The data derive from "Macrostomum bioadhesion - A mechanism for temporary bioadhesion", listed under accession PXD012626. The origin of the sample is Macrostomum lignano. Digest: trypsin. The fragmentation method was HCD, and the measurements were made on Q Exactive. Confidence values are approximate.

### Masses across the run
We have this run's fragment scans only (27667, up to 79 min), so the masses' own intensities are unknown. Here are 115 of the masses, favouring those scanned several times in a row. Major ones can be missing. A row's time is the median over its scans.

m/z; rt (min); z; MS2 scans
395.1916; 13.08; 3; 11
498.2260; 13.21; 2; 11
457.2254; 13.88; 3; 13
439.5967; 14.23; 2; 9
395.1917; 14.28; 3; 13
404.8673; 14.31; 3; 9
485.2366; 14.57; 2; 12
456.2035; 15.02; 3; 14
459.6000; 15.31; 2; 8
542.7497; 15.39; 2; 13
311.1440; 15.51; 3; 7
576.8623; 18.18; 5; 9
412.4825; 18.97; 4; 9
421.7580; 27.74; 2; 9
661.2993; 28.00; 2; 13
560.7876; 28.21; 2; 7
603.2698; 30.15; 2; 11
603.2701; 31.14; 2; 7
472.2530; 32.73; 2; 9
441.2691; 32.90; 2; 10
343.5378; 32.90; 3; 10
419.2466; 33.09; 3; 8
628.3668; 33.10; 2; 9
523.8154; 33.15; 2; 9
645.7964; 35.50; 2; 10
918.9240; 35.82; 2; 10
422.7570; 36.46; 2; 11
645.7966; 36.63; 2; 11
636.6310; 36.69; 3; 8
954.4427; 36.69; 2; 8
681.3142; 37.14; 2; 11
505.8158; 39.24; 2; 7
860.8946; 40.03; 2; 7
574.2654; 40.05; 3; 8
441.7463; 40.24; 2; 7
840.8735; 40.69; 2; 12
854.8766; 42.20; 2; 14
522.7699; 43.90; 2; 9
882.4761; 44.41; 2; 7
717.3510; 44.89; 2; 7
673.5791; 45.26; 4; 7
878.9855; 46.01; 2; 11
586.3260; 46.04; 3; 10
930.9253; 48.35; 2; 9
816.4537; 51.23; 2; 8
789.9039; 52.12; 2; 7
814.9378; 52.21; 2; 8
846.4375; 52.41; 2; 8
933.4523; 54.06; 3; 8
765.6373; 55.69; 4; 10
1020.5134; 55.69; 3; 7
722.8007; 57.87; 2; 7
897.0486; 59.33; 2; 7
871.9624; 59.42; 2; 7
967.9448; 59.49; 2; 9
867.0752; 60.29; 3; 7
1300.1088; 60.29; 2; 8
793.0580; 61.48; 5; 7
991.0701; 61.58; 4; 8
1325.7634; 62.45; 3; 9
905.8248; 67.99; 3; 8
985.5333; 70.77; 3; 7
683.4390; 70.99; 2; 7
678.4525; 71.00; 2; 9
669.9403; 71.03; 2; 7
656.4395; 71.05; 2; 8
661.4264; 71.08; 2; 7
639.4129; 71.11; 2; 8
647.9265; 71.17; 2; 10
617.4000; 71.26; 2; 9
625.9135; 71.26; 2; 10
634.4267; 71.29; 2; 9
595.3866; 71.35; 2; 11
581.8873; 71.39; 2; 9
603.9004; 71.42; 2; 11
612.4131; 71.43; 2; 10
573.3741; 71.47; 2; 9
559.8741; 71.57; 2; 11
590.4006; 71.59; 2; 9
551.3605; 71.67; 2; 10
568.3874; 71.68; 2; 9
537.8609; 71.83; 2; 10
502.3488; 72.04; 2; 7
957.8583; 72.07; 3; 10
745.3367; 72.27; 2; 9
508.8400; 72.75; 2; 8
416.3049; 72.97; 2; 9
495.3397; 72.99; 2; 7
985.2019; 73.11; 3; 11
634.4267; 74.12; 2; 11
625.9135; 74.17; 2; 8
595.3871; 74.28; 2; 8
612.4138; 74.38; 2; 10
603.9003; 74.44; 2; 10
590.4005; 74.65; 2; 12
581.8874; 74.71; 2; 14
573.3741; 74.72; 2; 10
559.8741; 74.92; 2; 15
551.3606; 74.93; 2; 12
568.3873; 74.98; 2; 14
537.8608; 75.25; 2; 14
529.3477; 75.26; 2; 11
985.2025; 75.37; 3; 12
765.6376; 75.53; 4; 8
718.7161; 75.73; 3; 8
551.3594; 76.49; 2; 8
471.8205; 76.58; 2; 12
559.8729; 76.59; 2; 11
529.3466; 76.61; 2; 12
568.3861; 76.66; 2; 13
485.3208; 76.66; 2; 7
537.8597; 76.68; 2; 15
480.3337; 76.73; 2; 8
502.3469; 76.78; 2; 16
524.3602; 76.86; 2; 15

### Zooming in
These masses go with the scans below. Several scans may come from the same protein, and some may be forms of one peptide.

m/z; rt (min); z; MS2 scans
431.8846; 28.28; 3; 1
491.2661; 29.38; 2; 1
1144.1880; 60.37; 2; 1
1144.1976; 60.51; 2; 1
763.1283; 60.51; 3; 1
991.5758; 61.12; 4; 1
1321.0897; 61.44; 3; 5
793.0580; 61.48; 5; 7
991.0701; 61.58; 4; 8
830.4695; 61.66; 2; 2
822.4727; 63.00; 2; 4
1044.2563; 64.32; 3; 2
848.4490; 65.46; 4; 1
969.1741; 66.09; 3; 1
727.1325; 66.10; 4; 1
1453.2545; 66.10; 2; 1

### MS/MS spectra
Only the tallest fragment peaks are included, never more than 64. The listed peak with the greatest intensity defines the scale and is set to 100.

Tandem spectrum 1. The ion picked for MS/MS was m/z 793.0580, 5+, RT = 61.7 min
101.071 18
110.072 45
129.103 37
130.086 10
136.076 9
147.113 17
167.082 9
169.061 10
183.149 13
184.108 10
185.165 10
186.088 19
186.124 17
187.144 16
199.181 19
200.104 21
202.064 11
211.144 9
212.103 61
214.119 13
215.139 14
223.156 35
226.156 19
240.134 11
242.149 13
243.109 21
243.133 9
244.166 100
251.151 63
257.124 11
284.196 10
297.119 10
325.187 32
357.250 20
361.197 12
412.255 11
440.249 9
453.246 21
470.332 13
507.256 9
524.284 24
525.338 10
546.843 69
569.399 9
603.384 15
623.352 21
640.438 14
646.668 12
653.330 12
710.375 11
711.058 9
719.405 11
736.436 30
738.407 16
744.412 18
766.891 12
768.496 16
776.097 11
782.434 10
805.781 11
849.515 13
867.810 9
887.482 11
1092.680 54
Fragment annotation: immonium Q (101.07); immonium H (110.07); y1-H2O+ (129.10); y1-NH3+ (130.09); y1+ (147.11); int. LP-CO (183.15); int. PN-CO (184.11); int. QG (186.09); int. TI-CO (187.14); int. AQ (200.10); int. LP (211.14); int. PN (212.10); int. GGV (214.12); int. TI (215.14); a2+ (223.16); y2-H2O+ (226.16); int. LQ (242.15); int. QGG (243.11); int. EL (243.13); y2+ (244.17); b2+ (251.15); int. AQG (257.12); int. LAV (284.20); int. LPN (325.19); y3+ (357.25); b3-H2O+ (361.20); int. QLAV (412.26); int. PNIQ (453.25); y4+ (470.33); b9++ (524.28); y10++ (546.84); y5+ (569.40); y11++ (603.38); int. PNIQAV (623.35); y6+ (640.44); b11++ (653.33); b20+++ (744.41); b13++ (766.89); y7+ (768.50); b22+++ (805.78); b15++ (887.48); y10+ (1092.68)
Putative peptide: HLQLAVRNDEELNKLLSGVTIAQGGVLPNIQAVLLPK, 90%
Protein: a variant or close relative of Histone H2A (BOX15_Mlig006486g1, A0A267EPL1)

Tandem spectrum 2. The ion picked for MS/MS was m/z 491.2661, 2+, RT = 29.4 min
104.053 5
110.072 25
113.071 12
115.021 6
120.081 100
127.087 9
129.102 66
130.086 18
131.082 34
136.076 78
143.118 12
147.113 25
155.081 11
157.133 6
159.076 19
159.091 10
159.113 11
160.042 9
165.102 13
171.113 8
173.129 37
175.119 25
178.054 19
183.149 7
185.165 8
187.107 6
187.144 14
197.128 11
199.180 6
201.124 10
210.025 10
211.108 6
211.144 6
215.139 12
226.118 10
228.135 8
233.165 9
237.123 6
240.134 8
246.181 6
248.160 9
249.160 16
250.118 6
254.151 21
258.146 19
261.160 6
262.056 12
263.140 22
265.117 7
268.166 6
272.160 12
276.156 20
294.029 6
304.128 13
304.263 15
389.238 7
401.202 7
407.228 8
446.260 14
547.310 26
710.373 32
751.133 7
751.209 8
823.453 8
Fragment annotation: y1-H2O+ (129.10); y1-NH3+ (130.09); a2+ (131.08); immonium Y (136.08); y1+ (147.11); b2+ (159.08); b3-H2O+ (254.15); y2-H2O+ (258.15); b3+ (272.16); y2+ (276.16); y3+ (389.24); int. TGLE (401.20); y4+ (446.26); y5+ (547.31); y6+ (710.37); y7+ (823.45)
Putative peptide: ASLYTGLEK, 99%
Protein: Coatomer subunit gamma (A0A1I8HQ01)

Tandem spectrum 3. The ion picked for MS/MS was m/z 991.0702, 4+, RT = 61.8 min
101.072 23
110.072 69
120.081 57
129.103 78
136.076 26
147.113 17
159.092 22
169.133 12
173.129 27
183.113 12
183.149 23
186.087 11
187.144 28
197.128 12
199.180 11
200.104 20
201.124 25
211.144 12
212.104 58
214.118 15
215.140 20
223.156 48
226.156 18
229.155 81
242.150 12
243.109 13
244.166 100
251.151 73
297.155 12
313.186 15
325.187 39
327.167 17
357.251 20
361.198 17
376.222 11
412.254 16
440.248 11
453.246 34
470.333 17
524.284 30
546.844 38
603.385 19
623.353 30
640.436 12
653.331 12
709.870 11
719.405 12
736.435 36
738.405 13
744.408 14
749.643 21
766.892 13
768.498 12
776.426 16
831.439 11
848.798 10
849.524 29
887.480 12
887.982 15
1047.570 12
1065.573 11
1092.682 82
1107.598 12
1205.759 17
Same neutral mass as scan 1, in a different charge state and at about the same time. The peaks in common include that scan's y2+, y3+, y4+, y6+, y7+, y10+, y10++ and y11++.
Fragment annotation: immonium Q (101.07); immonium H (110.07); y1-H2O+ (129.10); y1+ (147.11); int. LS-CO (173.13); int. LS-H2O (183.11); int. LP-CO (183.15); int. QG (186.09); int. TI-CO (187.14); int. TI-H2O (197.13); int. AQ (200.10); int. LS (201.12); int. LP (211.14); int. PN (212.10); int. GGV (214.12); int. TI (215.14); a2+ (223.16); y2-H2O+ (226.16); int. LQ (242.15); int. QGG (243.11); y2+ (244.17); b2+ (251.15); int. QLA (313.19); int. LPN (325.19); y3+ (357.25); b3-H2O+ (361.20); int. QLAV (412.25); int. PNIQ (453.25); y4+ (470.33); b9++ (524.28); y10++ (546.84); y11++ (603.39); int. PNIQAV (623.35); y6+ (640.44); b11++ (653.33); b12++ (709.87); b20+++ (744.41); b13++ (766.89); y7+ (768.50); b15++ (887.48); b15++ iso1 (887.98); b9+ (1047.57); b19++ (1065.57); y10+ (1092.68); b20-NH3++ (1107.60); y11+ (1205.76)
Putative peptide: HLQLAVRNDEELNKLLSGVTIAQGGVLPNIQAVLLPK, 90%
Protein: a variant or close relative of Histone H2A (BOX15_Mlig006486g1, A0A267EPL1)

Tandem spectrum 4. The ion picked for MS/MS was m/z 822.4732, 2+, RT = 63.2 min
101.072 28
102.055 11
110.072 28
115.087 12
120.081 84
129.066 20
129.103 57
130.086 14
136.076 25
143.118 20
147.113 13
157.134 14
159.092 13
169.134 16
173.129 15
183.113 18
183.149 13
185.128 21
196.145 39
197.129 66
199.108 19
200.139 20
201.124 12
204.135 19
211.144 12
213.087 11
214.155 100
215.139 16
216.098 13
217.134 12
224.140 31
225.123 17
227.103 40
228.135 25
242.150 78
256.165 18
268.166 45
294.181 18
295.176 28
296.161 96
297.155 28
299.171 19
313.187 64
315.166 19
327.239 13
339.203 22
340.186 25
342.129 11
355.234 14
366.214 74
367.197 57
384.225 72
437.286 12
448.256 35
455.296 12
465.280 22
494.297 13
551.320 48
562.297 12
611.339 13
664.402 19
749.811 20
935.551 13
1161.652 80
Fragment annotation: a1+ (101.07); immonium E (102.06); immonium F (120.08); y1-H2O+ (129.10); y1-NH3+ (130.09); y1+ (147.11); int. LA-CO (157.13); int. VP-CO (169.13); int. LS-CO (173.13); int. LS-H2O (183.11); int. LA (185.13); int. VP (197.13); int. PE-CO (199.11); int. LS (201.12); a2+ (214.16); b2-H2O+ (224.14); b2-NH3+ (225.12); int. PE (227.10); b2+ (242.15); int. LAA (256.17); int. AVP (268.17); y2+ (294.18); b3-H2O+ (295.18); b3-NH3+ (296.16); b3+ (313.19); int. AAVP (339.20); int. PEL (340.19); int. LAAV (355.23); b4-H2O+ (366.21); b4-NH3+ (367.20); b4+ (384.23); b5-H2O+ (465.28); y4+ (494.30); y5+ (551.32); int. PELSAL (611.34); y6+ (664.40); y9+ (935.55); y11+ (1161.65)
Putative peptide: QLAAVPELSALGSLFK, 99%
Protein: a variant or close relative of Coatomer subunit gamma (A0A1I8HQ01)

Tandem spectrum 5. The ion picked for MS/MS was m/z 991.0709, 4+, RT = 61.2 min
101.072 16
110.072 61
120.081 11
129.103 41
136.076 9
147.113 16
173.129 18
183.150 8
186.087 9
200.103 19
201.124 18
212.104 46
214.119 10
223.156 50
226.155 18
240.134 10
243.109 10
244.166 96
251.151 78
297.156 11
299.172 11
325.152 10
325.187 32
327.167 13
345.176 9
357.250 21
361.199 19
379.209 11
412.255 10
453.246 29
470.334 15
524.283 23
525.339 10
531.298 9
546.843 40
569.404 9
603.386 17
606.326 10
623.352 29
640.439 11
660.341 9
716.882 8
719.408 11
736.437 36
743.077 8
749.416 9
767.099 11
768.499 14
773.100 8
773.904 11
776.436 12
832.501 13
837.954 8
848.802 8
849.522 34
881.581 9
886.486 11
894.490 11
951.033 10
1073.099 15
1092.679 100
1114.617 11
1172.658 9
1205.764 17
Fragment annotation: immonium Q (101.07); immonium H (110.07); y1-H2O+ (129.10); y1+ (147.11); int. LS-CO (173.13); int. QG (186.09); int. AQ (200.10); int. LS (201.12); int. PN (212.10); int. GGV (214.12); a2+ (223.16); y2-H2O+ (226.16); int. QGG (243.11); y2+ (244.17); b2+ (251.15); int. VAQ (299.17); int. LPN (325.19); int. SGVT (345.18); y3+ (357.25); b3-H2O+ (361.20); b3+ (379.21); int. IQAV (412.26); int. PNIQ (453.25); y4+ (470.33); int. PNIQA (524.28); b9++ (531.30); y10++ (546.84); y5+ (569.40); y11++ (603.39); int. PNIQAV (623.35); y6+ (640.44); b11++ (660.34); b12++ (716.88); y7+ (768.50); b13++ (773.90); b14++ (837.95); y8+ (881.58); b25+++ (886.49); b15++ (894.49); b16++ (951.03); y10+ (1092.68); b20-NH3++ (1114.62); b21++ (1172.66); y11+ (1205.76)
Putative peptide: HLQLAIRNDEELNKLLSGVTVAQGGVLPNIQAVLLPK, 99%
Protein: a variant or close relative of Histone H2A (BOX15_Mlig006486g1, A0A267EPL1)

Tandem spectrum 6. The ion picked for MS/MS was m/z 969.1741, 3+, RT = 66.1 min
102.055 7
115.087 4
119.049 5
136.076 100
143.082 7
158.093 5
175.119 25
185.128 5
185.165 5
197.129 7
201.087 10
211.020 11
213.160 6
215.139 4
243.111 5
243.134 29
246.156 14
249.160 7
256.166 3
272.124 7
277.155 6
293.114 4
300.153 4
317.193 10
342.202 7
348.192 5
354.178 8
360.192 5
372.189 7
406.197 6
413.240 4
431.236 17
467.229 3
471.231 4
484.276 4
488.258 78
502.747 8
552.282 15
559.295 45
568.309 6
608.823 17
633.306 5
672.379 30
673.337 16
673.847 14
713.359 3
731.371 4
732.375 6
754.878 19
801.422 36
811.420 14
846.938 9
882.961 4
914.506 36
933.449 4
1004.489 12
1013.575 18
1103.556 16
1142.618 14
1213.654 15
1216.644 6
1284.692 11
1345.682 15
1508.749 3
Fragment annotation: immonium E (102.06); int. AA-CO (115.09); immonium Y (136.08); int. AA (143.08); y1-NH3+ (158.09); y1+ (175.12); int. LA (185.13); int. VL-CO (185.17); int. PV (197.13); int. AE (201.09); int. VL (213.16); int. LE-CO (215.14); int. AGN (243.11); int. LE (243.13); y2+ (246.16); int. YL-CO (249.16); int. LAA (256.17); int. AAE (272.12); int. YL (277.16); int. EY (293.11); int. AEV (300.15); y3+ (317.19); int. VLE (342.20); int. YLA (348.19); b5-H2O+ (354.18); int. PVY (360.19); b5+ (372.19); int. LEY (406.20); int. AVLE (413.24); y4+ (431.24); y5-NH3+ (471.23); y5+ (488.26); y6+ (559.30); b7+ (568.31); int. PVYMAA (633.31); y7+ (672.38); b8-H2O+ (713.36); b8+ (731.37); y8+ (801.42); y9+ (914.51); b10+ (933.45); b11+ (1004.49); y10+ (1013.58); b12+ (1103.56); y11+ (1142.62); y12+ (1213.65); b13+ (1216.64); y13+ (1284.69); b14+ (1345.68); b15+ (1508.75)
Putative peptide: VGAGSPVYMAAVLEYLAAEVLELAGNAAR, 99%
Protein: a variant or close relative of Histone H2A (BOX15_Mlig006486g1, A0A267EPL1)

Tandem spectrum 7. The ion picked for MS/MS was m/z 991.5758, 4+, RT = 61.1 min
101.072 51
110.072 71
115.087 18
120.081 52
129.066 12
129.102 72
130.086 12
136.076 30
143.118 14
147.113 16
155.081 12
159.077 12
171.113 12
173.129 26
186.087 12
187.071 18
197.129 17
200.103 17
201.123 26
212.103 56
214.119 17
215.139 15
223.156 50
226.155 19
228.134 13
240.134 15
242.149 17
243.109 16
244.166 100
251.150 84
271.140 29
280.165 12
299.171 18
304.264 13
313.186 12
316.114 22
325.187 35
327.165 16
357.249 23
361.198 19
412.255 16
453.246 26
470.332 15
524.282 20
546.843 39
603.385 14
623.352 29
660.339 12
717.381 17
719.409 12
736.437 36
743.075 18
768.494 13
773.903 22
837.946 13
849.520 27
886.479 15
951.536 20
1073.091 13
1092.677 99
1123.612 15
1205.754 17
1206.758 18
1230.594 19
Fragment annotation: immonium Q (101.07); immonium H (110.07); y1-H2O+ (129.10); y1-NH3+ (130.09); y1+ (147.11); int. GGV (214.12); a2+ (223.16); y2-H2O+ (226.16); int. QGG (243.11); y2+ (244.17); b2+ (251.15); int. VAQ (299.17); int. QLA (313.19); int. LPN (325.19); y3+ (357.25); b3-H2O+ (361.20); int. IQAV (412.26); int. PNIQ (453.25); y4+ (470.33); int. PNIQA (524.28); y10++ (546.84); y11++ (603.39); int. PNIQAV (623.35); b11++ (660.34); y7+ (768.49); b13++ (773.90); b14++ (837.95); b25+++ (886.48); y10+ (1092.68); y11+ (1205.75); y11+ iso1 (1206.76)
Putative peptide: HLQLAIRNDEELNKLLSGVTVAQGGVLPNIQAVLLPK selected as M+2, 80%; else HLQLAIRNDEELN[Deamidated]KLLSGVTVAQGGVLPNIQAVLLPK selected as M+1, 5%
Protein: a variant or close relative of Histone H2A (BOX15_Mlig006486g1, A0A267EPL1)

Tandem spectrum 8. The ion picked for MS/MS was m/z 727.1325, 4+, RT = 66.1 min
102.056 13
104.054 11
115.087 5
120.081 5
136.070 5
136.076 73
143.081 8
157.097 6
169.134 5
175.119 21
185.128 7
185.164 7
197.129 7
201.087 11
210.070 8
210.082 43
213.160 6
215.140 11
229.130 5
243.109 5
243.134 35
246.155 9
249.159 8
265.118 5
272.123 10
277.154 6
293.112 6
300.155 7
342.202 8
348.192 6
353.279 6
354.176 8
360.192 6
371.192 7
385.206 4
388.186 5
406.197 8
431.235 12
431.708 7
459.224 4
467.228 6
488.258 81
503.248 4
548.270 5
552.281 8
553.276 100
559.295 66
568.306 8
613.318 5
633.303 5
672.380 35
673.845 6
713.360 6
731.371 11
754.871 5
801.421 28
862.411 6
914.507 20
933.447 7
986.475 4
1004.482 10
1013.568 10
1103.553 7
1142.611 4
The same neutral mass as scan 6, in a different charge state and at about the same time. The peaks in common include that scan's y4+, y5+, y6+, y7+, y8+, y9+, y10+ and y11+.
Fragment annotation: immonium E (102.06); immonium M (104.05); int. AA-CO (115.09); immonium Y (136.08); int. AA (143.08); b2+ (157.10); int. PV-CO (169.13); y1+ (175.12); int. LA (185.13); int. VL-CO (185.16); int. PV (197.13); int. AE (201.09); int. VL (213.16); int. LE-CO (215.14); y2-NH3+ (229.13); int. AGN (243.11); int. LE (243.13); y2+ (246.16); int. YL-CO (249.16); int. EY-CO (265.12); int. AAE (272.12); int. YL (277.15); int. EY (293.11); int. AEV (300.16); int. VLE (342.20); int. YLA (348.19); b5-H2O+ (354.18); int. PVY (360.19); int. AAEV (371.19); int. LAAE (385.21); int. LEY-H2O (388.19); int. LEY (406.20); y4+ (431.24); y5+ (488.26); y6+ (559.30); b7+ (568.31); int. PVYMAA (633.30); y7+ (672.38); b8-H2O+ (713.36); b8+ (731.37); y8+ (801.42); b9+ (862.41); y9+ (914.51); b10+ (933.45); b11-H2O+ (986.48); b11+ (1004.48); y10+ (1013.57); b12+ (1103.55); y11+ (1142.61)
Putative peptide: VGAGSPVYMAAVLEYLAAEVLELAGNAAR, 99%
Protein: a variant or close relative of Histone H2A (BOX15_Mlig006486g1, A0A267EPL1)

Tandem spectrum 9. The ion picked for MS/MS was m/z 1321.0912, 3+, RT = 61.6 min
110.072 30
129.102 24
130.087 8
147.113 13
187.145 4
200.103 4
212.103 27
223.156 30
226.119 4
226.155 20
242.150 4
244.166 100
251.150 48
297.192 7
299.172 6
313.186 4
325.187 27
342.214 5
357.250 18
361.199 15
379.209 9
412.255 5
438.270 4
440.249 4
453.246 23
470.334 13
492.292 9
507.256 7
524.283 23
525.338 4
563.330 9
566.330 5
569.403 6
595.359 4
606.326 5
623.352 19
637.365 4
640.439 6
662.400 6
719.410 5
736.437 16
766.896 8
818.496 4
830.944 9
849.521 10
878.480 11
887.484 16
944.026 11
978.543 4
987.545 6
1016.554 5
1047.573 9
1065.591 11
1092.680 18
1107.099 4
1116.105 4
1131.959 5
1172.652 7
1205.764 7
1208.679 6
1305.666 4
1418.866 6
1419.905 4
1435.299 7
The same neutral mass as scan 3, in a different charge state and at about the same time. Shared peaks include that scan's b19++, y1+, y2+, y3+, y4+, y6+, y10+ and y11+.
Fragment annotation: immonium H (110.07); y1-H2O+ (129.10); y1-NH3+ (130.09); y1+ (147.11); int. AQ (200.10); int. PN (212.10); a2+ (223.16); y2-H2O+ (226.16); int. LQ (242.15); y2+ (244.17); b2+ (251.15); int. QAV (299.17); int. QLA (313.19); int. LPN (325.19); y3+ (357.25); b3-H2O+ (361.20); b3+ (379.21); int. QLAV (412.26); int. LPNI (438.27); int. PNIQ (453.25); y4+ (470.33); b4+ (492.29); b9++ (524.28); b5+ (563.33); y5+ (569.40); int. PNIQAV (623.35); y6+ (640.44); b6+ (662.40); b13++ (766.90); b7+ (818.50); b14++ (830.94); b15-H2O++ (878.48); b15++ (887.48); b16++ (944.03); b17-H2O++ (978.54); b17++ (987.55); b9+ (1047.57); b19++ (1065.59); y10+ (1092.68); b20-H2O++ (1107.10); b20++ (1116.11); b21++ (1172.65); y11+ (1205.76); b11+ (1305.67); y14+ (1418.87); b27++ (1435.30)
Putative peptide: HLQLAVRNDEELNKLLSGVTIAQGGVLPNIQAVLLPK, 99%
Protein: a variant or close relative of Histone H2A (BOX15_Mlig006486g1, A0A267EPL1)

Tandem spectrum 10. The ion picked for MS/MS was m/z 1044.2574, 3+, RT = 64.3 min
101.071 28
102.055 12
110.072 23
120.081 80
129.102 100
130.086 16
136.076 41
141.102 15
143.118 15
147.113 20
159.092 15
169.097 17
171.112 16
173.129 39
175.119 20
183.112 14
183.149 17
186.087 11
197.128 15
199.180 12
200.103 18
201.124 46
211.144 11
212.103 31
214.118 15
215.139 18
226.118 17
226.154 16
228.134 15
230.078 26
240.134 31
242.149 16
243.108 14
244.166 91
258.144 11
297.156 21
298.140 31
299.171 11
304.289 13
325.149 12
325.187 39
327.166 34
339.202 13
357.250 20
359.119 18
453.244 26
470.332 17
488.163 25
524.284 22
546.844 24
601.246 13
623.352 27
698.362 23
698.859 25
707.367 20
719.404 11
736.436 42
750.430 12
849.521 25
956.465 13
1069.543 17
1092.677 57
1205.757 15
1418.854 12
Fragment annotation: immonium Q (101.07); immonium E (102.06); y1-H2O+ (129.10); y1-NH3+ (130.09); y1+ (147.11); int. GGV (214.12); y2-H2O+ (226.15); b2+ (230.08); int. LSG-H2O (240.13); int. QGG (243.11); y2+ (244.17); int. LSG (258.14); int. VAQ (299.17); int. LPN (325.19); y3+ (357.25); b3+ (359.12); int. PNIQ (453.24); y4+ (470.33); b4+ (488.16); int. PNIQA (524.28); y10++ (546.84); b5+ (601.25); int. PNIQAV (623.35); b13-H2O++ (698.36); b13-NH3++ (698.86); b13++ (707.37); b8+ (956.47); b9+ (1069.54); y10+ (1092.68); y11+ (1205.76); y14+ (1418.85)
Putative peptide: NDEELNKLLSGVTVAQGGVLPNIQAVLLPK selected as M+1, 90%
Protein: a variant or close relative of Histone H2A (BOX15_Mlig006486g1, A0A267EPL1)

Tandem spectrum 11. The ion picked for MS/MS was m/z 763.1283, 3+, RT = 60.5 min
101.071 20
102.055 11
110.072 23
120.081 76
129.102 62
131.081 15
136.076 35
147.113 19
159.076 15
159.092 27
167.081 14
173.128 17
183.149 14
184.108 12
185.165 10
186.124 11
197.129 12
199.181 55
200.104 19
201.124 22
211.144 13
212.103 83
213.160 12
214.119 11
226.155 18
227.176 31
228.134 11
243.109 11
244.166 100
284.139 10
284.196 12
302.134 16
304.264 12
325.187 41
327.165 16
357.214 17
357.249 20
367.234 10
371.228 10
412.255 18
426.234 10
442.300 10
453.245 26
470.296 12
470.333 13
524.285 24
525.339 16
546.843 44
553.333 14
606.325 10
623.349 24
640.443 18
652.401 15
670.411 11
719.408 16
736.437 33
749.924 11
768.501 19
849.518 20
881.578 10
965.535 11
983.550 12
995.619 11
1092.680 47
Against scan 5, the neutral mass is about 1673.89 Da lighter. Shared peaks include scan 5's y2+, y3+, y4+, y6+, y7+, y8+, y10+ and y10++.
Fragment annotation: immonium Q (101.07); y1-H2O+ (129.10); y1+ (147.11); a2+ (199.18); int. GGV (214.12); y2-H2O+ (226.16); b2+ (227.18); int. QGG (243.11); y2+ (244.17); int. AVL (284.20); int. LPN (325.19); int. LSGV (357.21); y3+ (357.25); int. GVLP (367.23); b4+ (371.23); int. IQAV (412.26); a5+ (442.30); int. PNIQ (453.25); b5+ (470.30); y4+ (470.33); int. PNIQA (524.29); y10++ (546.84); b6-H2O+ (553.33); int. PNIQAV (623.35); y6+ (640.44); b7-H2O+ (652.40); b7+ (670.41); y7+ (768.50); y8+ (881.58); b11-H2O+ (965.54); b11+ (983.55); y9+ (995.62); y10+ (1092.68)
Putative peptide: LLSGVTVAQGGVLPNIQAVLLPK, 99%
Protein: a variant or close relative of Histone H2A (BOX15_Mlig006486g1, A0A267EPL1)

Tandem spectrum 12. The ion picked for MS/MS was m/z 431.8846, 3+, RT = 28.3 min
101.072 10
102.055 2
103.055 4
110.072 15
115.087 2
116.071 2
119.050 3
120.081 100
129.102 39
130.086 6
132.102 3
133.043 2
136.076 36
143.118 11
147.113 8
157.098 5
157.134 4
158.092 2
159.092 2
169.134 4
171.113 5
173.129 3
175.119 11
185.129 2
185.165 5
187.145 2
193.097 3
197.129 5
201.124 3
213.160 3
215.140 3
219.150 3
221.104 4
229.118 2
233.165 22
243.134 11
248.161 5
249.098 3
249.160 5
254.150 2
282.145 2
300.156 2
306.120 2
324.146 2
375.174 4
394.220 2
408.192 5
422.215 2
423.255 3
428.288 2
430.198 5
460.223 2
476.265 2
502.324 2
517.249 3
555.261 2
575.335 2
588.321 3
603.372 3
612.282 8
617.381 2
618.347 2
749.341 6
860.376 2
Fragment annotation: immonium Q (101.07); immonium H (110.07); y2-NH3++ (116.07); immonium F (120.08); y1-H2O+ (129.10); y1-NH3+ (130.09); immonium C(cam) (133.04); int. IG-CO (143.12); y1+ (147.11); int. GV (157.10); int. IG (171.11); a2+ (233.17); y2+ (248.16); y6++ (375.17); y3+ (408.19); int. GVQH (422.22); y7-H2O++ (430.20); y9++ (517.25); y4+ (555.26); y5+ (612.28); y6+ (749.34); y7-NH3+ (860.38)
Putative peptide: FIGVQHGFC[Carbamidomethyl]TK, 99%
Protein: DLH domain-containing protein (A0A1I8J6U1)

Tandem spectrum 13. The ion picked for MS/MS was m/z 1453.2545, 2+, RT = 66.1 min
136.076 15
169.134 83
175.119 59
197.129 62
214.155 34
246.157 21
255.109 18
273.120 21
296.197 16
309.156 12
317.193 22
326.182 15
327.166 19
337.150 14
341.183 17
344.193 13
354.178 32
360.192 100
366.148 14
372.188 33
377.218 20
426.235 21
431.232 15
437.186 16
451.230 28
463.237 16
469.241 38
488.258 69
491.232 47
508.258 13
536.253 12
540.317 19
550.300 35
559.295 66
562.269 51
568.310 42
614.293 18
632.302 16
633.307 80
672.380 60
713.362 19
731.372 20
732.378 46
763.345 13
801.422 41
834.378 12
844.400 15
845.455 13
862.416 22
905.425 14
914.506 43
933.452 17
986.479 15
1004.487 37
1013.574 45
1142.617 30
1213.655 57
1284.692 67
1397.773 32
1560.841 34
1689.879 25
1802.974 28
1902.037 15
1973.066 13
Same neutral mass as scan 6, in a different charge state and at about the same time. The peaks in common include that scan's y6+, y7+, y8+, y9+, y10+, y11+, y12+ and y13+.
Fragment annotation: immonium Y (136.08); int. PV-CO (169.13); y1+ (175.12); int. PV (197.13); y2+ (246.16); int. GAGS (273.12); y3+ (317.19); int. GSPV (341.18); a5+ (344.19); b5-H2O+ (354.18); int. PVY (360.19); int. YMA (366.15); b5+ (372.19); y4+ (431.23); int. YMAA (437.19); b6-H2O+ (451.23); b6+ (469.24); y5+ (488.26); int. PVYM (491.23); a7+ (540.32); b7-H2O+ (550.30); y6+ (559.30); int. PVYMA (562.27); b7+ (568.31); int. PVYMAA (633.31); y7+ (672.38); b8-H2O+ (713.36); b8+ (731.37); y8+ (801.42); b9-H2O+ (844.40); b9+ (862.42); y9+ (914.51); b10+ (933.45); b11-H2O+ (986.48); b11+ (1004.49); y10+ (1013.57); y11+ (1142.62); y12+ (1213.66); y13+ (1284.69); y14+ (1397.77); y15+ (1560.84); y16+ (1689.88); y17+ (1802.97); y18+ (1902.04); y19+ (1973.07)
Putative peptide: VGAGSPVYMAAVLEYLAAEVLELAGNAAR, 99%
Protein: a variant or close relative of Histone H2A (BOX15_Mlig006486g1, A0A267EPL1)

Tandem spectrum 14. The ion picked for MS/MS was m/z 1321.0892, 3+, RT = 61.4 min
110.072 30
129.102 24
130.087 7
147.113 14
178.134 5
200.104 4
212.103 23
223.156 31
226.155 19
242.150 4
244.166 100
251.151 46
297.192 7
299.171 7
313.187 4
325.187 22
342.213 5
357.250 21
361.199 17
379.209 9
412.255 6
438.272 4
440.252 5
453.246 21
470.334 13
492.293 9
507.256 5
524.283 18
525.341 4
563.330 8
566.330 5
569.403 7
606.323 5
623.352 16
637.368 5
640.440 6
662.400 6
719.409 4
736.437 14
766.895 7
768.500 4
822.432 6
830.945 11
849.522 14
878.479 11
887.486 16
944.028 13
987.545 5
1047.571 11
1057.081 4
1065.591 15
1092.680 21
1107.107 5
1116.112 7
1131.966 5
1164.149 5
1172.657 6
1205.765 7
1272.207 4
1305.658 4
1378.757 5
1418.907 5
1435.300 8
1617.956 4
The same neutral mass as scan 3, at another charge and at about the same time. Recurring here: scan 3's y1+, y2+, y3+, y4+, y6+, y7+, y10+ and y11+.
Fragment annotation: immonium H (110.07); y1-H2O+ (129.10); y1-NH3+ (130.09); y1+ (147.11); int. AQ (200.10); int. PN (212.10); a2+ (223.16); y2-H2O+ (226.16); int. LQ (242.15); y2+ (244.17); b2+ (251.15); int. QAV (299.17); int. QLA (313.19); int. LPN (325.19); y3+ (357.25); b3-H2O+ (361.20); b3+ (379.21); int. QLAV (412.26); int. LPNI (438.27); int. PNIQ (453.25); y4+ (470.33); b4+ (492.29); int. PNIQA (524.28); b5+ (563.33); y5+ (569.40); int. PNIQAV (623.35); y6+ (640.44); b6+ (662.40); b13++ (766.90); y7+ (768.50); b14-NH3++ (822.43); b14++ (830.95); b15-H2O++ (878.48); b15++ (887.49); b16++ (944.03); b17++ (987.55); b9+ (1047.57); b19-NH3++ (1057.08); b19++ (1065.59); y10+ (1092.68); b20-H2O++ (1107.11); b20++ (1116.11); b21-NH3++ (1164.15); b21++ (1172.66); y11+ (1205.77); b23++ (1272.21); b11+ (1305.66); b26++ (1378.76); b27++ (1435.30)
Putative peptide: HLQLAVRNDEELNKLLSGVTIAQGGVLPNIQAVLLPK, 99%
Protein: a variant or close relative of Histone H2A (BOX15_Mlig006486g1, A0A267EPL1)

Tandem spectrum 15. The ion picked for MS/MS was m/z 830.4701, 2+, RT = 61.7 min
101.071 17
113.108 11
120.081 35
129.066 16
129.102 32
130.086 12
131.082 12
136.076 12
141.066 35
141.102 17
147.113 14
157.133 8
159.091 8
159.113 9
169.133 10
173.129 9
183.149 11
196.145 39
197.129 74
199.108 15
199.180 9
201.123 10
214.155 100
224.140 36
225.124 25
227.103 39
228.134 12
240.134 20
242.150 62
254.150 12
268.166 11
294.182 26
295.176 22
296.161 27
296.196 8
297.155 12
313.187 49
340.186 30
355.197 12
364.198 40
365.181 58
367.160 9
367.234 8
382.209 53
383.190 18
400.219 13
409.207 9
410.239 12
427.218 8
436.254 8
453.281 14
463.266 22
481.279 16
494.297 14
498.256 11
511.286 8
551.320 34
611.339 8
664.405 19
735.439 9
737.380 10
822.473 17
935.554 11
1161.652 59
Fragment annotation: a1+ (101.07); immonium F (120.08); y1-H2O+ (129.10); y1-NH3+ (130.09); y1+ (147.11); int. VP-CO (169.13); int. LS-CO (173.13); int. VP (197.13); int. PE-CO (199.11); int. LS (201.12); a2+ (214.16); b2-H2O+ (224.14); b2-NH3+ (225.12); int. PE (227.10); b2+ (242.15); y2+ (294.18); b3-H2O+ (295.18); b3-NH3+ (296.16); b3+ (313.19); int. PEL (340.19); int. ASVP (355.20); b4-H2O+ (382.21); b4-NH3+ (383.19); b4+ (400.22); int. PELS (427.22); b5-H2O+ (481.28); y4+ (494.30); int. PELSA (498.26); y5+ (551.32); int. PELSAL (611.34); y6+ (664.41); y7+ (735.44); y8+ (822.47); y9+ (935.55); y11+ (1161.65)
Putative peptide: QLASVPELSALGSLFK, 99%
Protein: Coatomer subunit gamma (A0A1I8HQ01)

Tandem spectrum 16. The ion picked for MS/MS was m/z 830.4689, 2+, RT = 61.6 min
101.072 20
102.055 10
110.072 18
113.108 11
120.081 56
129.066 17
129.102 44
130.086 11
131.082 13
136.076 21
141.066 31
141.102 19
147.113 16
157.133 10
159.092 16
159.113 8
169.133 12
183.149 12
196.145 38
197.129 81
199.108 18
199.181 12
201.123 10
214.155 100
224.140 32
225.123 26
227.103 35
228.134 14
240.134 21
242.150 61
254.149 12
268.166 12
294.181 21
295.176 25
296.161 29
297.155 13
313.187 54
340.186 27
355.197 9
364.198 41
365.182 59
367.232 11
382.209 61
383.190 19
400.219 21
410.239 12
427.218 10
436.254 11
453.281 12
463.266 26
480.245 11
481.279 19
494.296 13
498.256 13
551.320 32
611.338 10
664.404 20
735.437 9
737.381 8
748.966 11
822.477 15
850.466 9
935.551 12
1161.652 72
The same precursor as scan 15 and at about the same time. Shared peaks include that scan's y2+, y4+, y5+, y6+, y7+, y8+, y9+ and y11+.
Fragment annotation: a1+ (101.07); immonium E (102.06); immonium F (120.08); y1-H2O+ (129.10); y1-NH3+ (130.09); y1+ (147.11); int. VP-CO (169.13); int. VP (197.13); int. PE-CO (199.11); int. LS (201.12); a2+ (214.16); b2-H2O+ (224.14); b2-NH3+ (225.12); int. PE (227.10); b2+ (242.15); y2+ (294.18); b3-H2O+ (295.18); b3-NH3+ (296.16); b3+ (313.19); int. PEL (340.19); int. ASVP (355.20); b4-H2O+ (382.21); b4-NH3+ (383.19); b4+ (400.22); int. PELS (427.22); b5-H2O+ (481.28); y4+ (494.30); int. PELSA (498.26); y5+ (551.32); int. PELSAL (611.34); y6+ (664.40); y7+ (735.44); y8+ (822.48); y9+ (935.55); y11+ (1161.65)
Putative peptide: QLASVPELSALGSLFK, 99%
Protein: Coatomer subunit gamma (A0A1I8HQ01)

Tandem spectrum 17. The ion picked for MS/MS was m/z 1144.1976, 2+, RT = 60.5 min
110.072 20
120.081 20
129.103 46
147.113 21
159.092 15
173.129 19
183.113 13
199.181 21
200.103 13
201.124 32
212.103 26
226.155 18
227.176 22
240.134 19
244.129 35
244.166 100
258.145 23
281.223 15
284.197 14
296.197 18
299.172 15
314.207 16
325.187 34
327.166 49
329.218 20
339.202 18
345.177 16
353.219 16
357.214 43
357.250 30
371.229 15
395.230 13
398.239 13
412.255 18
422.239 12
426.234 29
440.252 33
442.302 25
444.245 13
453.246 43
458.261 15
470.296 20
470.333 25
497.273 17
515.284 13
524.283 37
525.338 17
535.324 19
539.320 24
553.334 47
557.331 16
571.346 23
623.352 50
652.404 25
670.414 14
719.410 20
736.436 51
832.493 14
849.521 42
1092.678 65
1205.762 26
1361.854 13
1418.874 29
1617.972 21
Same neutral mass as scan 11, at another charge and at about the same time. Recurring here: that scan's b4+, b5+, b7+, y1+, y2+, y3+, y4+ and y10+.
Fragment annotation: y1-H2O+ (129.10); y1+ (147.11); a2+ (199.18); y2-H2O+ (226.16); b2+ (227.18); int. LSG-H2O (240.13); int. SGV (244.13); y2+ (244.17); int. LSG (258.15); int. AVL (284.20); b3-H2O+ (296.20); int. VAQ (299.17); b3+ (314.21); int. LPN (325.19); int. SGVT (345.18); b4-H2O+ (353.22); int. LSGV (357.21); y3+ (357.25); b4+ (371.23); int. IQAV (412.26); a5+ (442.30); int. PNIQ (453.25); b5+ (470.30); y4+ (470.33); int. PNIQA (524.28); b6-H2O+ (553.33); b6+ (571.35); int. PNIQAV (623.35); b7-H2O+ (652.40); b7+ (670.41); y10+ (1092.68); y11+ (1205.76); y13+ (1361.85); y14+ (1418.87); y16+ (1617.97)
Putative peptide: LLSGVTVAQGGVLPNIQAVLLPK, 90%
Protein: a variant or close relative of Histone H2A (BOX15_Mlig006486g1, A0A267EPL1)

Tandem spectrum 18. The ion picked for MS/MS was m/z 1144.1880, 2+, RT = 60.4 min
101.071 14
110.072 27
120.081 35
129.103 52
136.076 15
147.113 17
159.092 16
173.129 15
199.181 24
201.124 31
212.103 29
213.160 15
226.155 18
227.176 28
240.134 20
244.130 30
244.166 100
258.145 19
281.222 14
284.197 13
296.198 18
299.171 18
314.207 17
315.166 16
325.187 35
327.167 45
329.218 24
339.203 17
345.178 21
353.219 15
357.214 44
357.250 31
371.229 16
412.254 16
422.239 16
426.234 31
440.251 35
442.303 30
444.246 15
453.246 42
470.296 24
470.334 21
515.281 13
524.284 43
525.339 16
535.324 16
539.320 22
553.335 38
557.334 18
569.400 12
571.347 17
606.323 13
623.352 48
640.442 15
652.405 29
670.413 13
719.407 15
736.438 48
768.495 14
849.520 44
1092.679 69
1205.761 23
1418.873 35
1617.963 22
Same neutral mass as scan 11, in a different charge state and at about the same time. Shared peaks include scan 11's b7+, y1+, y2+, y3+, y4+, y6+, y7+ and y10+.
Fragment annotation: immonium Q (101.07); y1-H2O+ (129.10); y1+ (147.11); a2+ (199.18); y2-H2O+ (226.16); b2+ (227.18); int. LSG-H2O (240.13); int. SGV (244.13); y2+ (244.17); int. LSG (258.15); int. AVL (284.20); b3-H2O+ (296.20); int. VAQ (299.17); b3+ (314.21); int. LPN (325.19); int. SGVT (345.18); b4-H2O+ (353.22); int. LSGV (357.21); y3+ (357.25); b4+ (371.23); int. IQAV (412.25); a5+ (442.30); int. PNIQ (453.25); b5+ (470.30); y4+ (470.33); int. PNIQA (524.28); b6-H2O+ (553.34); y5+ (569.40); b6+ (571.35); int. PNIQAV (623.35); y6+ (640.44); b7-H2O+ (652.41); b7+ (670.41); y7+ (768.50); y10+ (1092.68); y11+ (1205.76); y14+ (1418.87); y16+ (1617.96)
Putative peptide: LLSGVTVAQGGVLPNIQAVLLPK, 99%
Protein: a variant or close relative of Histone H2A (BOX15_Mlig006486g1, A0A267EPL1)

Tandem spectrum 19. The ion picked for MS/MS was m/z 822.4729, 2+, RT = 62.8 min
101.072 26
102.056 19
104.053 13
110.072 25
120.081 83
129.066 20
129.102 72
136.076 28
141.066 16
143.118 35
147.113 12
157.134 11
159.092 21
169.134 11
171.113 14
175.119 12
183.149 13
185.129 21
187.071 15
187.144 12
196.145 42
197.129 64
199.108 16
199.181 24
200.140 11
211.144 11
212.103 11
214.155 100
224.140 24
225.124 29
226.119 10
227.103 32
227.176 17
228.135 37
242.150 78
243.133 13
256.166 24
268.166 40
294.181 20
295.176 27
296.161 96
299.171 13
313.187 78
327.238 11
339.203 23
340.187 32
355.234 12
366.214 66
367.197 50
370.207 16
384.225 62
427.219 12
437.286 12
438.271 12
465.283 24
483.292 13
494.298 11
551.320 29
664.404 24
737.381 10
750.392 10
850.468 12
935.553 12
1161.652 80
The same precursor as scan 4 and at about the same time. Recurring here: scan 4's b4+, y1+, y2+, y4+, y5+, y6+, y9+ and y11+.
Fragment annotation: a1+ (101.07); immonium E (102.06); immonium F (120.08); y1-H2O+ (129.10); int. AV-CO (143.12); y1+ (147.11); int. LA-CO (157.13); int. VP-CO (169.13); int. AV (171.11); int. LA (185.13); int. VP (197.13); int. PE-CO (199.11); a2+ (214.16); b2-H2O+ (224.14); b2-NH3+ (225.12); int. PE (227.10); b2+ (242.15); int. EL (243.13); int. LAA (256.17); int. AVP (268.17); y2+ (294.18); b3-H2O+ (295.18); b3-NH3+ (296.16); b3+ (313.19); int. AAVP (339.20); int. PEL (340.19); int. LAAV (355.23); b4-H2O+ (366.21); b4-NH3+ (367.20); b4+ (384.23); int. PELS (427.22); b5-H2O+ (465.28); b5+ (483.29); y4+ (494.30); y5+ (551.32); y6+ (664.40); y9+ (935.55); y11+ (1161.65)
Putative peptide: QLAAVPELSALGSLFK, 99%
Protein: a variant or close relative of Coatomer subunit gamma (A0A1I8HQ01)

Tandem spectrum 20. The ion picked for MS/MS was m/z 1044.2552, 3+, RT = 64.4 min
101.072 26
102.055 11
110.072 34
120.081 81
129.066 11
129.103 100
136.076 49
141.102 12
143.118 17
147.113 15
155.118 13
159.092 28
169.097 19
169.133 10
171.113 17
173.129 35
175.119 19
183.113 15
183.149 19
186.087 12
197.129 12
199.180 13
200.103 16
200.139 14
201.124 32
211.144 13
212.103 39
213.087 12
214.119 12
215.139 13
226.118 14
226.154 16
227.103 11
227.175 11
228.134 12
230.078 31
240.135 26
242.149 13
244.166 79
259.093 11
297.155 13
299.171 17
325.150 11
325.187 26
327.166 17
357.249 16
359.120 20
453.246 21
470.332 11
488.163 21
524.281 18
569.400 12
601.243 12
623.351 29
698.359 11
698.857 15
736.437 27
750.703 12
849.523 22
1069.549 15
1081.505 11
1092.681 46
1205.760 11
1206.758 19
Fragment annotation: immonium Q (101.07); immonium E (102.06); y1-H2O+ (129.10); y1+ (147.11); int. GGV (214.12); y2-H2O+ (226.15); b2+ (230.08); y2+ (244.17); int. VAQ (299.17); int. LPN (325.19); y3+ (357.25); b3+ (359.12); int. PNIQ (453.25); y4+ (470.33); b4+ (488.16); int. PNIQA (524.28); y5+ (569.40); b5+ (601.24); int. PNIQAV (623.35); b13-H2O++ (698.36); b13-NH3++ (698.86); b9+ (1069.55); y10+ (1092.68); y11+ (1205.76); y11+ iso1 (1206.76)
Putative peptide: NDEELNKLLSGVTVAQGGVLPNIQAVLLPK selected as M+1, 90%
Protein: a variant or close relative of Histone H2A (BOX15_Mlig006486g1, A0A267EPL1)

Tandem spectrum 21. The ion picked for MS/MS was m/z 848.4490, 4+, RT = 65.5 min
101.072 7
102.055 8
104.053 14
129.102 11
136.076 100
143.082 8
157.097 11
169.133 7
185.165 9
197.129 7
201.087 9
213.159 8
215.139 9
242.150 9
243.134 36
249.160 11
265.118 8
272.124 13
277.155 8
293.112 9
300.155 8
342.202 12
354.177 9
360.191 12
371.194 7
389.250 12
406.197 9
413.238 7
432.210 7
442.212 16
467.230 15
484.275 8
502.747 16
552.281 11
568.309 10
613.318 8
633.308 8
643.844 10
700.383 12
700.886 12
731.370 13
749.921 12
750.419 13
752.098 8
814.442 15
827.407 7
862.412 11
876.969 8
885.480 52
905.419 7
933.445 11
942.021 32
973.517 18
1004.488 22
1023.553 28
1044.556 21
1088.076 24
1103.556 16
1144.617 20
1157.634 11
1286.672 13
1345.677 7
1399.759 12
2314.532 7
Compared with scan 8, this peptide measures about 485.27 Da heavier. Shared peaks include that scan's b2+, b7+, b8+, b9+, b10+, b11+ and b12+. Moved by the same mass: scan 8's y5+ to 973.52 (y9+ here), y6+ to 1044.56 (y10+ here), y7+ to 1157.63 (y11+ here), y8+ to 1286.67 (y12+ here), y9+ to 1399.76 (y13+ here).
Fragment annotation: immonium E (102.06); immonium M (104.05); a2+ (129.10); immonium Y (136.08); int. AA (143.08); b2+ (157.10); int. PV-CO (169.13); int. VL-CO (185.17); int. PV (197.13); int. AE (201.09); int. VL (213.16); int. LE-CO (215.14); int. AAV (242.15); int. LE (243.13); int. YL-CO (249.16); int. EY-CO (265.12); int. AAE (272.12); int. YL (277.16); int. EY (293.11); int. AEV (300.16); int. VLE (342.20); b5-H2O+ (354.18); int. PVY (360.19); int. AAEV (371.19); y3+ (389.25); int. LEY (406.20); int. AVLE (413.24); b7+ (568.31); int. PVYMAA (633.31); y12++ (643.84); y13++ (700.38); y13++ iso1 (700.89); b8+ (731.37); y14++ (749.92); y14++ iso1 (750.42); y15++ (814.44); b9+ (862.41); y17-NH3++ (876.97); y17++ (885.48); b10+ (933.45); y18++ (942.02); y9+ (973.52); b11+ (1004.49); y19++ (1023.55); y10+ (1044.56); y20++ (1088.08); b12+ (1103.56); y21++ (1144.62); y11+ (1157.63); y12+ (1286.67); b14+ (1345.68); y13+ (1399.76)
Putative peptide: VGAGSPVYMAAVLEYLAAEVLELAGNAARDNKK, 99%
Protein: a variant or close relative of Histone H2A (BOX15_Mlig006486g1, A0A267EPL1)

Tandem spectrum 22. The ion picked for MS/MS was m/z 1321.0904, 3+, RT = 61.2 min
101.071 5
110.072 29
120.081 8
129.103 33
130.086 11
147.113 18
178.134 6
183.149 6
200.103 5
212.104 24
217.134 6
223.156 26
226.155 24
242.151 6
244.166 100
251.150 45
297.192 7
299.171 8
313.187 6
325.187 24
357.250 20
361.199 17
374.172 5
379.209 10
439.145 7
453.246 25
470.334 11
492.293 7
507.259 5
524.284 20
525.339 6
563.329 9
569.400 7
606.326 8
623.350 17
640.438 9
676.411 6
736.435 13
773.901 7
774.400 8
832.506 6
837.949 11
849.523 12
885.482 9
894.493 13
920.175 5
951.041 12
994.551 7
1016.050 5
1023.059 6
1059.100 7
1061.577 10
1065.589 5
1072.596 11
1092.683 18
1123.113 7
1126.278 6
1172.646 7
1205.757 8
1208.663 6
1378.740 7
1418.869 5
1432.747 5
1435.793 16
The same neutral mass as scan 5, in a different charge state and at about the same time. Shared peaks include scan 5's y1+, y2+, y3+, y4+, y5+, y6+, y10+ and y11+.
Fragment annotation: immonium Q (101.07); immonium H (110.07); y1-H2O+ (129.10); y1-NH3+ (130.09); y1+ (147.11); int. AQ (200.10); int. PN (212.10); a2+ (223.16); y2-H2O+ (226.16); int. LQ (242.15); y2+ (244.17); b2+ (251.15); int. VAQ (299.17); int. QLA (313.19); int. LPN (325.19); y3+ (357.25); b3-H2O+ (361.20); b3+ (379.21); int. PNIQ (453.25); y4+ (470.33); b4+ (492.29); int. PNIQA (524.28); b5+ (563.33); y5+ (569.40); int. PNIQAV (623.35); y6+ (640.44); b6+ (676.41); b13++ (773.90); b13++ iso1 (774.40); b7+ (832.51); b14++ (837.95); b15-H2O++ (885.48); b15++ (894.49); b16++ (951.04); b17++ (994.55); b18++ (1023.06); b9+ (1061.58); b19++ (1072.60); y10+ (1092.68); b20++ (1123.11); b21++ (1172.65); y11+ (1205.76); b26++ (1378.74); y14+ (1418.87); b12+ (1432.75)
Putative peptide: HLQLAIRNDEELNKLLSGVTVAQGGVLPNIQAVLLPK, 99%
Protein: a variant or close relative of Histone H2A (BOX15_Mlig006486g1, A0A267EPL1)

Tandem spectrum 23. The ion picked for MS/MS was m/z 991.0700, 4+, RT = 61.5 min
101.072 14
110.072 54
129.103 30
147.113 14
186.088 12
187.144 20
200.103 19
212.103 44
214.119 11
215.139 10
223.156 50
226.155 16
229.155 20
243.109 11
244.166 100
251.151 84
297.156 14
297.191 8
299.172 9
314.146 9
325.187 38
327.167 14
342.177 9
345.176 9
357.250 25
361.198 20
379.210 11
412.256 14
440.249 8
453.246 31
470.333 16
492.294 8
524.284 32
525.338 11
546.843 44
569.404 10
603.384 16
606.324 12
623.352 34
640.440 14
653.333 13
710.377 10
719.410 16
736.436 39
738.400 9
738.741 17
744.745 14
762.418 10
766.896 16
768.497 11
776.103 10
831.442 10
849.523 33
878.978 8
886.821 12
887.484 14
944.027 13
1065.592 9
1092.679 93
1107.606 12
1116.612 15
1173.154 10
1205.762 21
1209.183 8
The same precursor as scan 3 and at about the same time. Shared peaks include scan 3's y3+, y4+, y6+, y7+, y10+, y10++, y11+ and y11++.
Fragment annotation: immonium Q (101.07); immonium H (110.07); y1-H2O+ (129.10); y1+ (147.11); int. QG (186.09); int. TI-CO (187.14); int. AQ (200.10); int. PN (212.10); int. GGV (214.12); int. TI (215.14); a2+ (223.16); y2-H2O+ (226.16); int. QGG (243.11); y2+ (244.17); b2+ (251.15); int. QAV (299.17); int. AQGG (314.15); int. LPN (325.19); int. QGGV (342.18); int. SGVT (345.18); y3+ (357.25); b3-H2O+ (361.20); b3+ (379.21); int. QLAV (412.26); int. PNIQ (453.25); y4+ (470.33); b4+ (492.29); b9++ (524.28); y10++ (546.84); y5+ (569.40); y11++ (603.38); int. PNIQAV (623.35); y6+ (640.44); b11++ (653.33); b13++ (766.90); y7+ (768.50); b15-NH3++ (878.98); b15++ (887.48); b16++ (944.03); b19++ (1065.59); y10+ (1092.68); b20-NH3++ (1107.61); y11+ (1205.76)
Putative peptide: HLQLAVRNDEELNKLLSGVTIAQGGVLPNIQAVLLPK, 99%
Protein: a variant or close relative of Histone H2A (BOX15_Mlig006486g1, A0A267EPL1)

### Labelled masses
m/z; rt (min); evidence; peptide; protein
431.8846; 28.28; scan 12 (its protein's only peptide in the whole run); FIGVQHGFC[Carbamidomethyl]TK; DLH domain-containing protein (A0A1I8J6U1) (rests on one peptide)
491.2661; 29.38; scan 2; ASLYTGLEK; Coatomer subunit gamma (A0A1I8HQ01)
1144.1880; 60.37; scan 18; LLSGVTVAQGGVLPNIQAVLLPK; a variant or close relative of Histone H2A (A0A267EPL1)
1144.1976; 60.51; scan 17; LLSGVTVAQGGVLPNIQAVLLPK; a variant or close relative of Histone H2A (A0A267EPL1)
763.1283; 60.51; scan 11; LLSGVTVAQGGVLPNIQAVLLPK; a variant or close relative of Histone H2A (A0A267EPL1)
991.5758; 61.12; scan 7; HLQLAIRNDEELNKLLSGVTVAQGGVLPNIQAVLLPK selected as M+2 (uncertain); a variant or close relative of Histone H2A (A0A267EPL1)
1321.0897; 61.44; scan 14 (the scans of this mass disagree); HLQLAVRNDEELNKLLSGVTIAQGGVLPNIQAVLLPK; a variant or close relative of Histone H2A (A0A267EPL1)
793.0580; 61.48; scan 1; HLQLAVRNDEELNKLLSGVTIAQGGVLPNIQAVLLPK; a variant or close relative of Histone H2A (A0A267EPL1)
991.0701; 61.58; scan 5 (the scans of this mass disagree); HLQLAIRNDEELNKLLSGVTVAQGGVLPNIQAVLLPK; a variant or close relative of Histone H2A (A0A267EPL1)
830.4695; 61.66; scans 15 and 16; QLASVPELSALGSLFK; Coatomer subunit gamma (A0A1I8HQ01)
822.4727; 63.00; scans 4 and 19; QLAAVPELSALGSLFK; a variant or close relative of Coatomer subunit gamma (A0A1I8HQ01)
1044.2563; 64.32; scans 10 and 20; NDEELNKLLSGVTVAQGGVLPNIQAVLLPK selected as M+1; a variant or close relative of Histone H2A (A0A267EPL1)
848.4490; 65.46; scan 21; VGAGSPVYMAAVLEYLAAEVLELAGNAARDNKK; a variant or close relative of Histone H2A (A0A267EPL1)
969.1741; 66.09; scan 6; VGAGSPVYMAAVLEYLAAEVLELAGNAAR; a variant or close relative of Histone H2A (A0A267EPL1)
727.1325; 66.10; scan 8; VGAGSPVYMAAVLEYLAAEVLELAGNAAR; a variant or close relative of Histone H2A (A0A267EPL1)
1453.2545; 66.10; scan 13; VGAGSPVYMAAVLEYLAAEVLELAGNAAR; a variant or close relative of Histone H2A (A0A267EPL1)

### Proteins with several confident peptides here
- Scans 1, 3, 5, 6, 7, 8, 9, 10, 11, 13, 14, 17, 18, 20, 21, 22 and 23: 6 peptides of Histone H2A (BOX15_Mlig006486g1, A0A267EPL1) or of its close relatives.
- Scans 2, 4, 15, 16 and 19: 3 peptides of Coatomer subunit gamma (A0A1I8HQ01) or of its close relatives.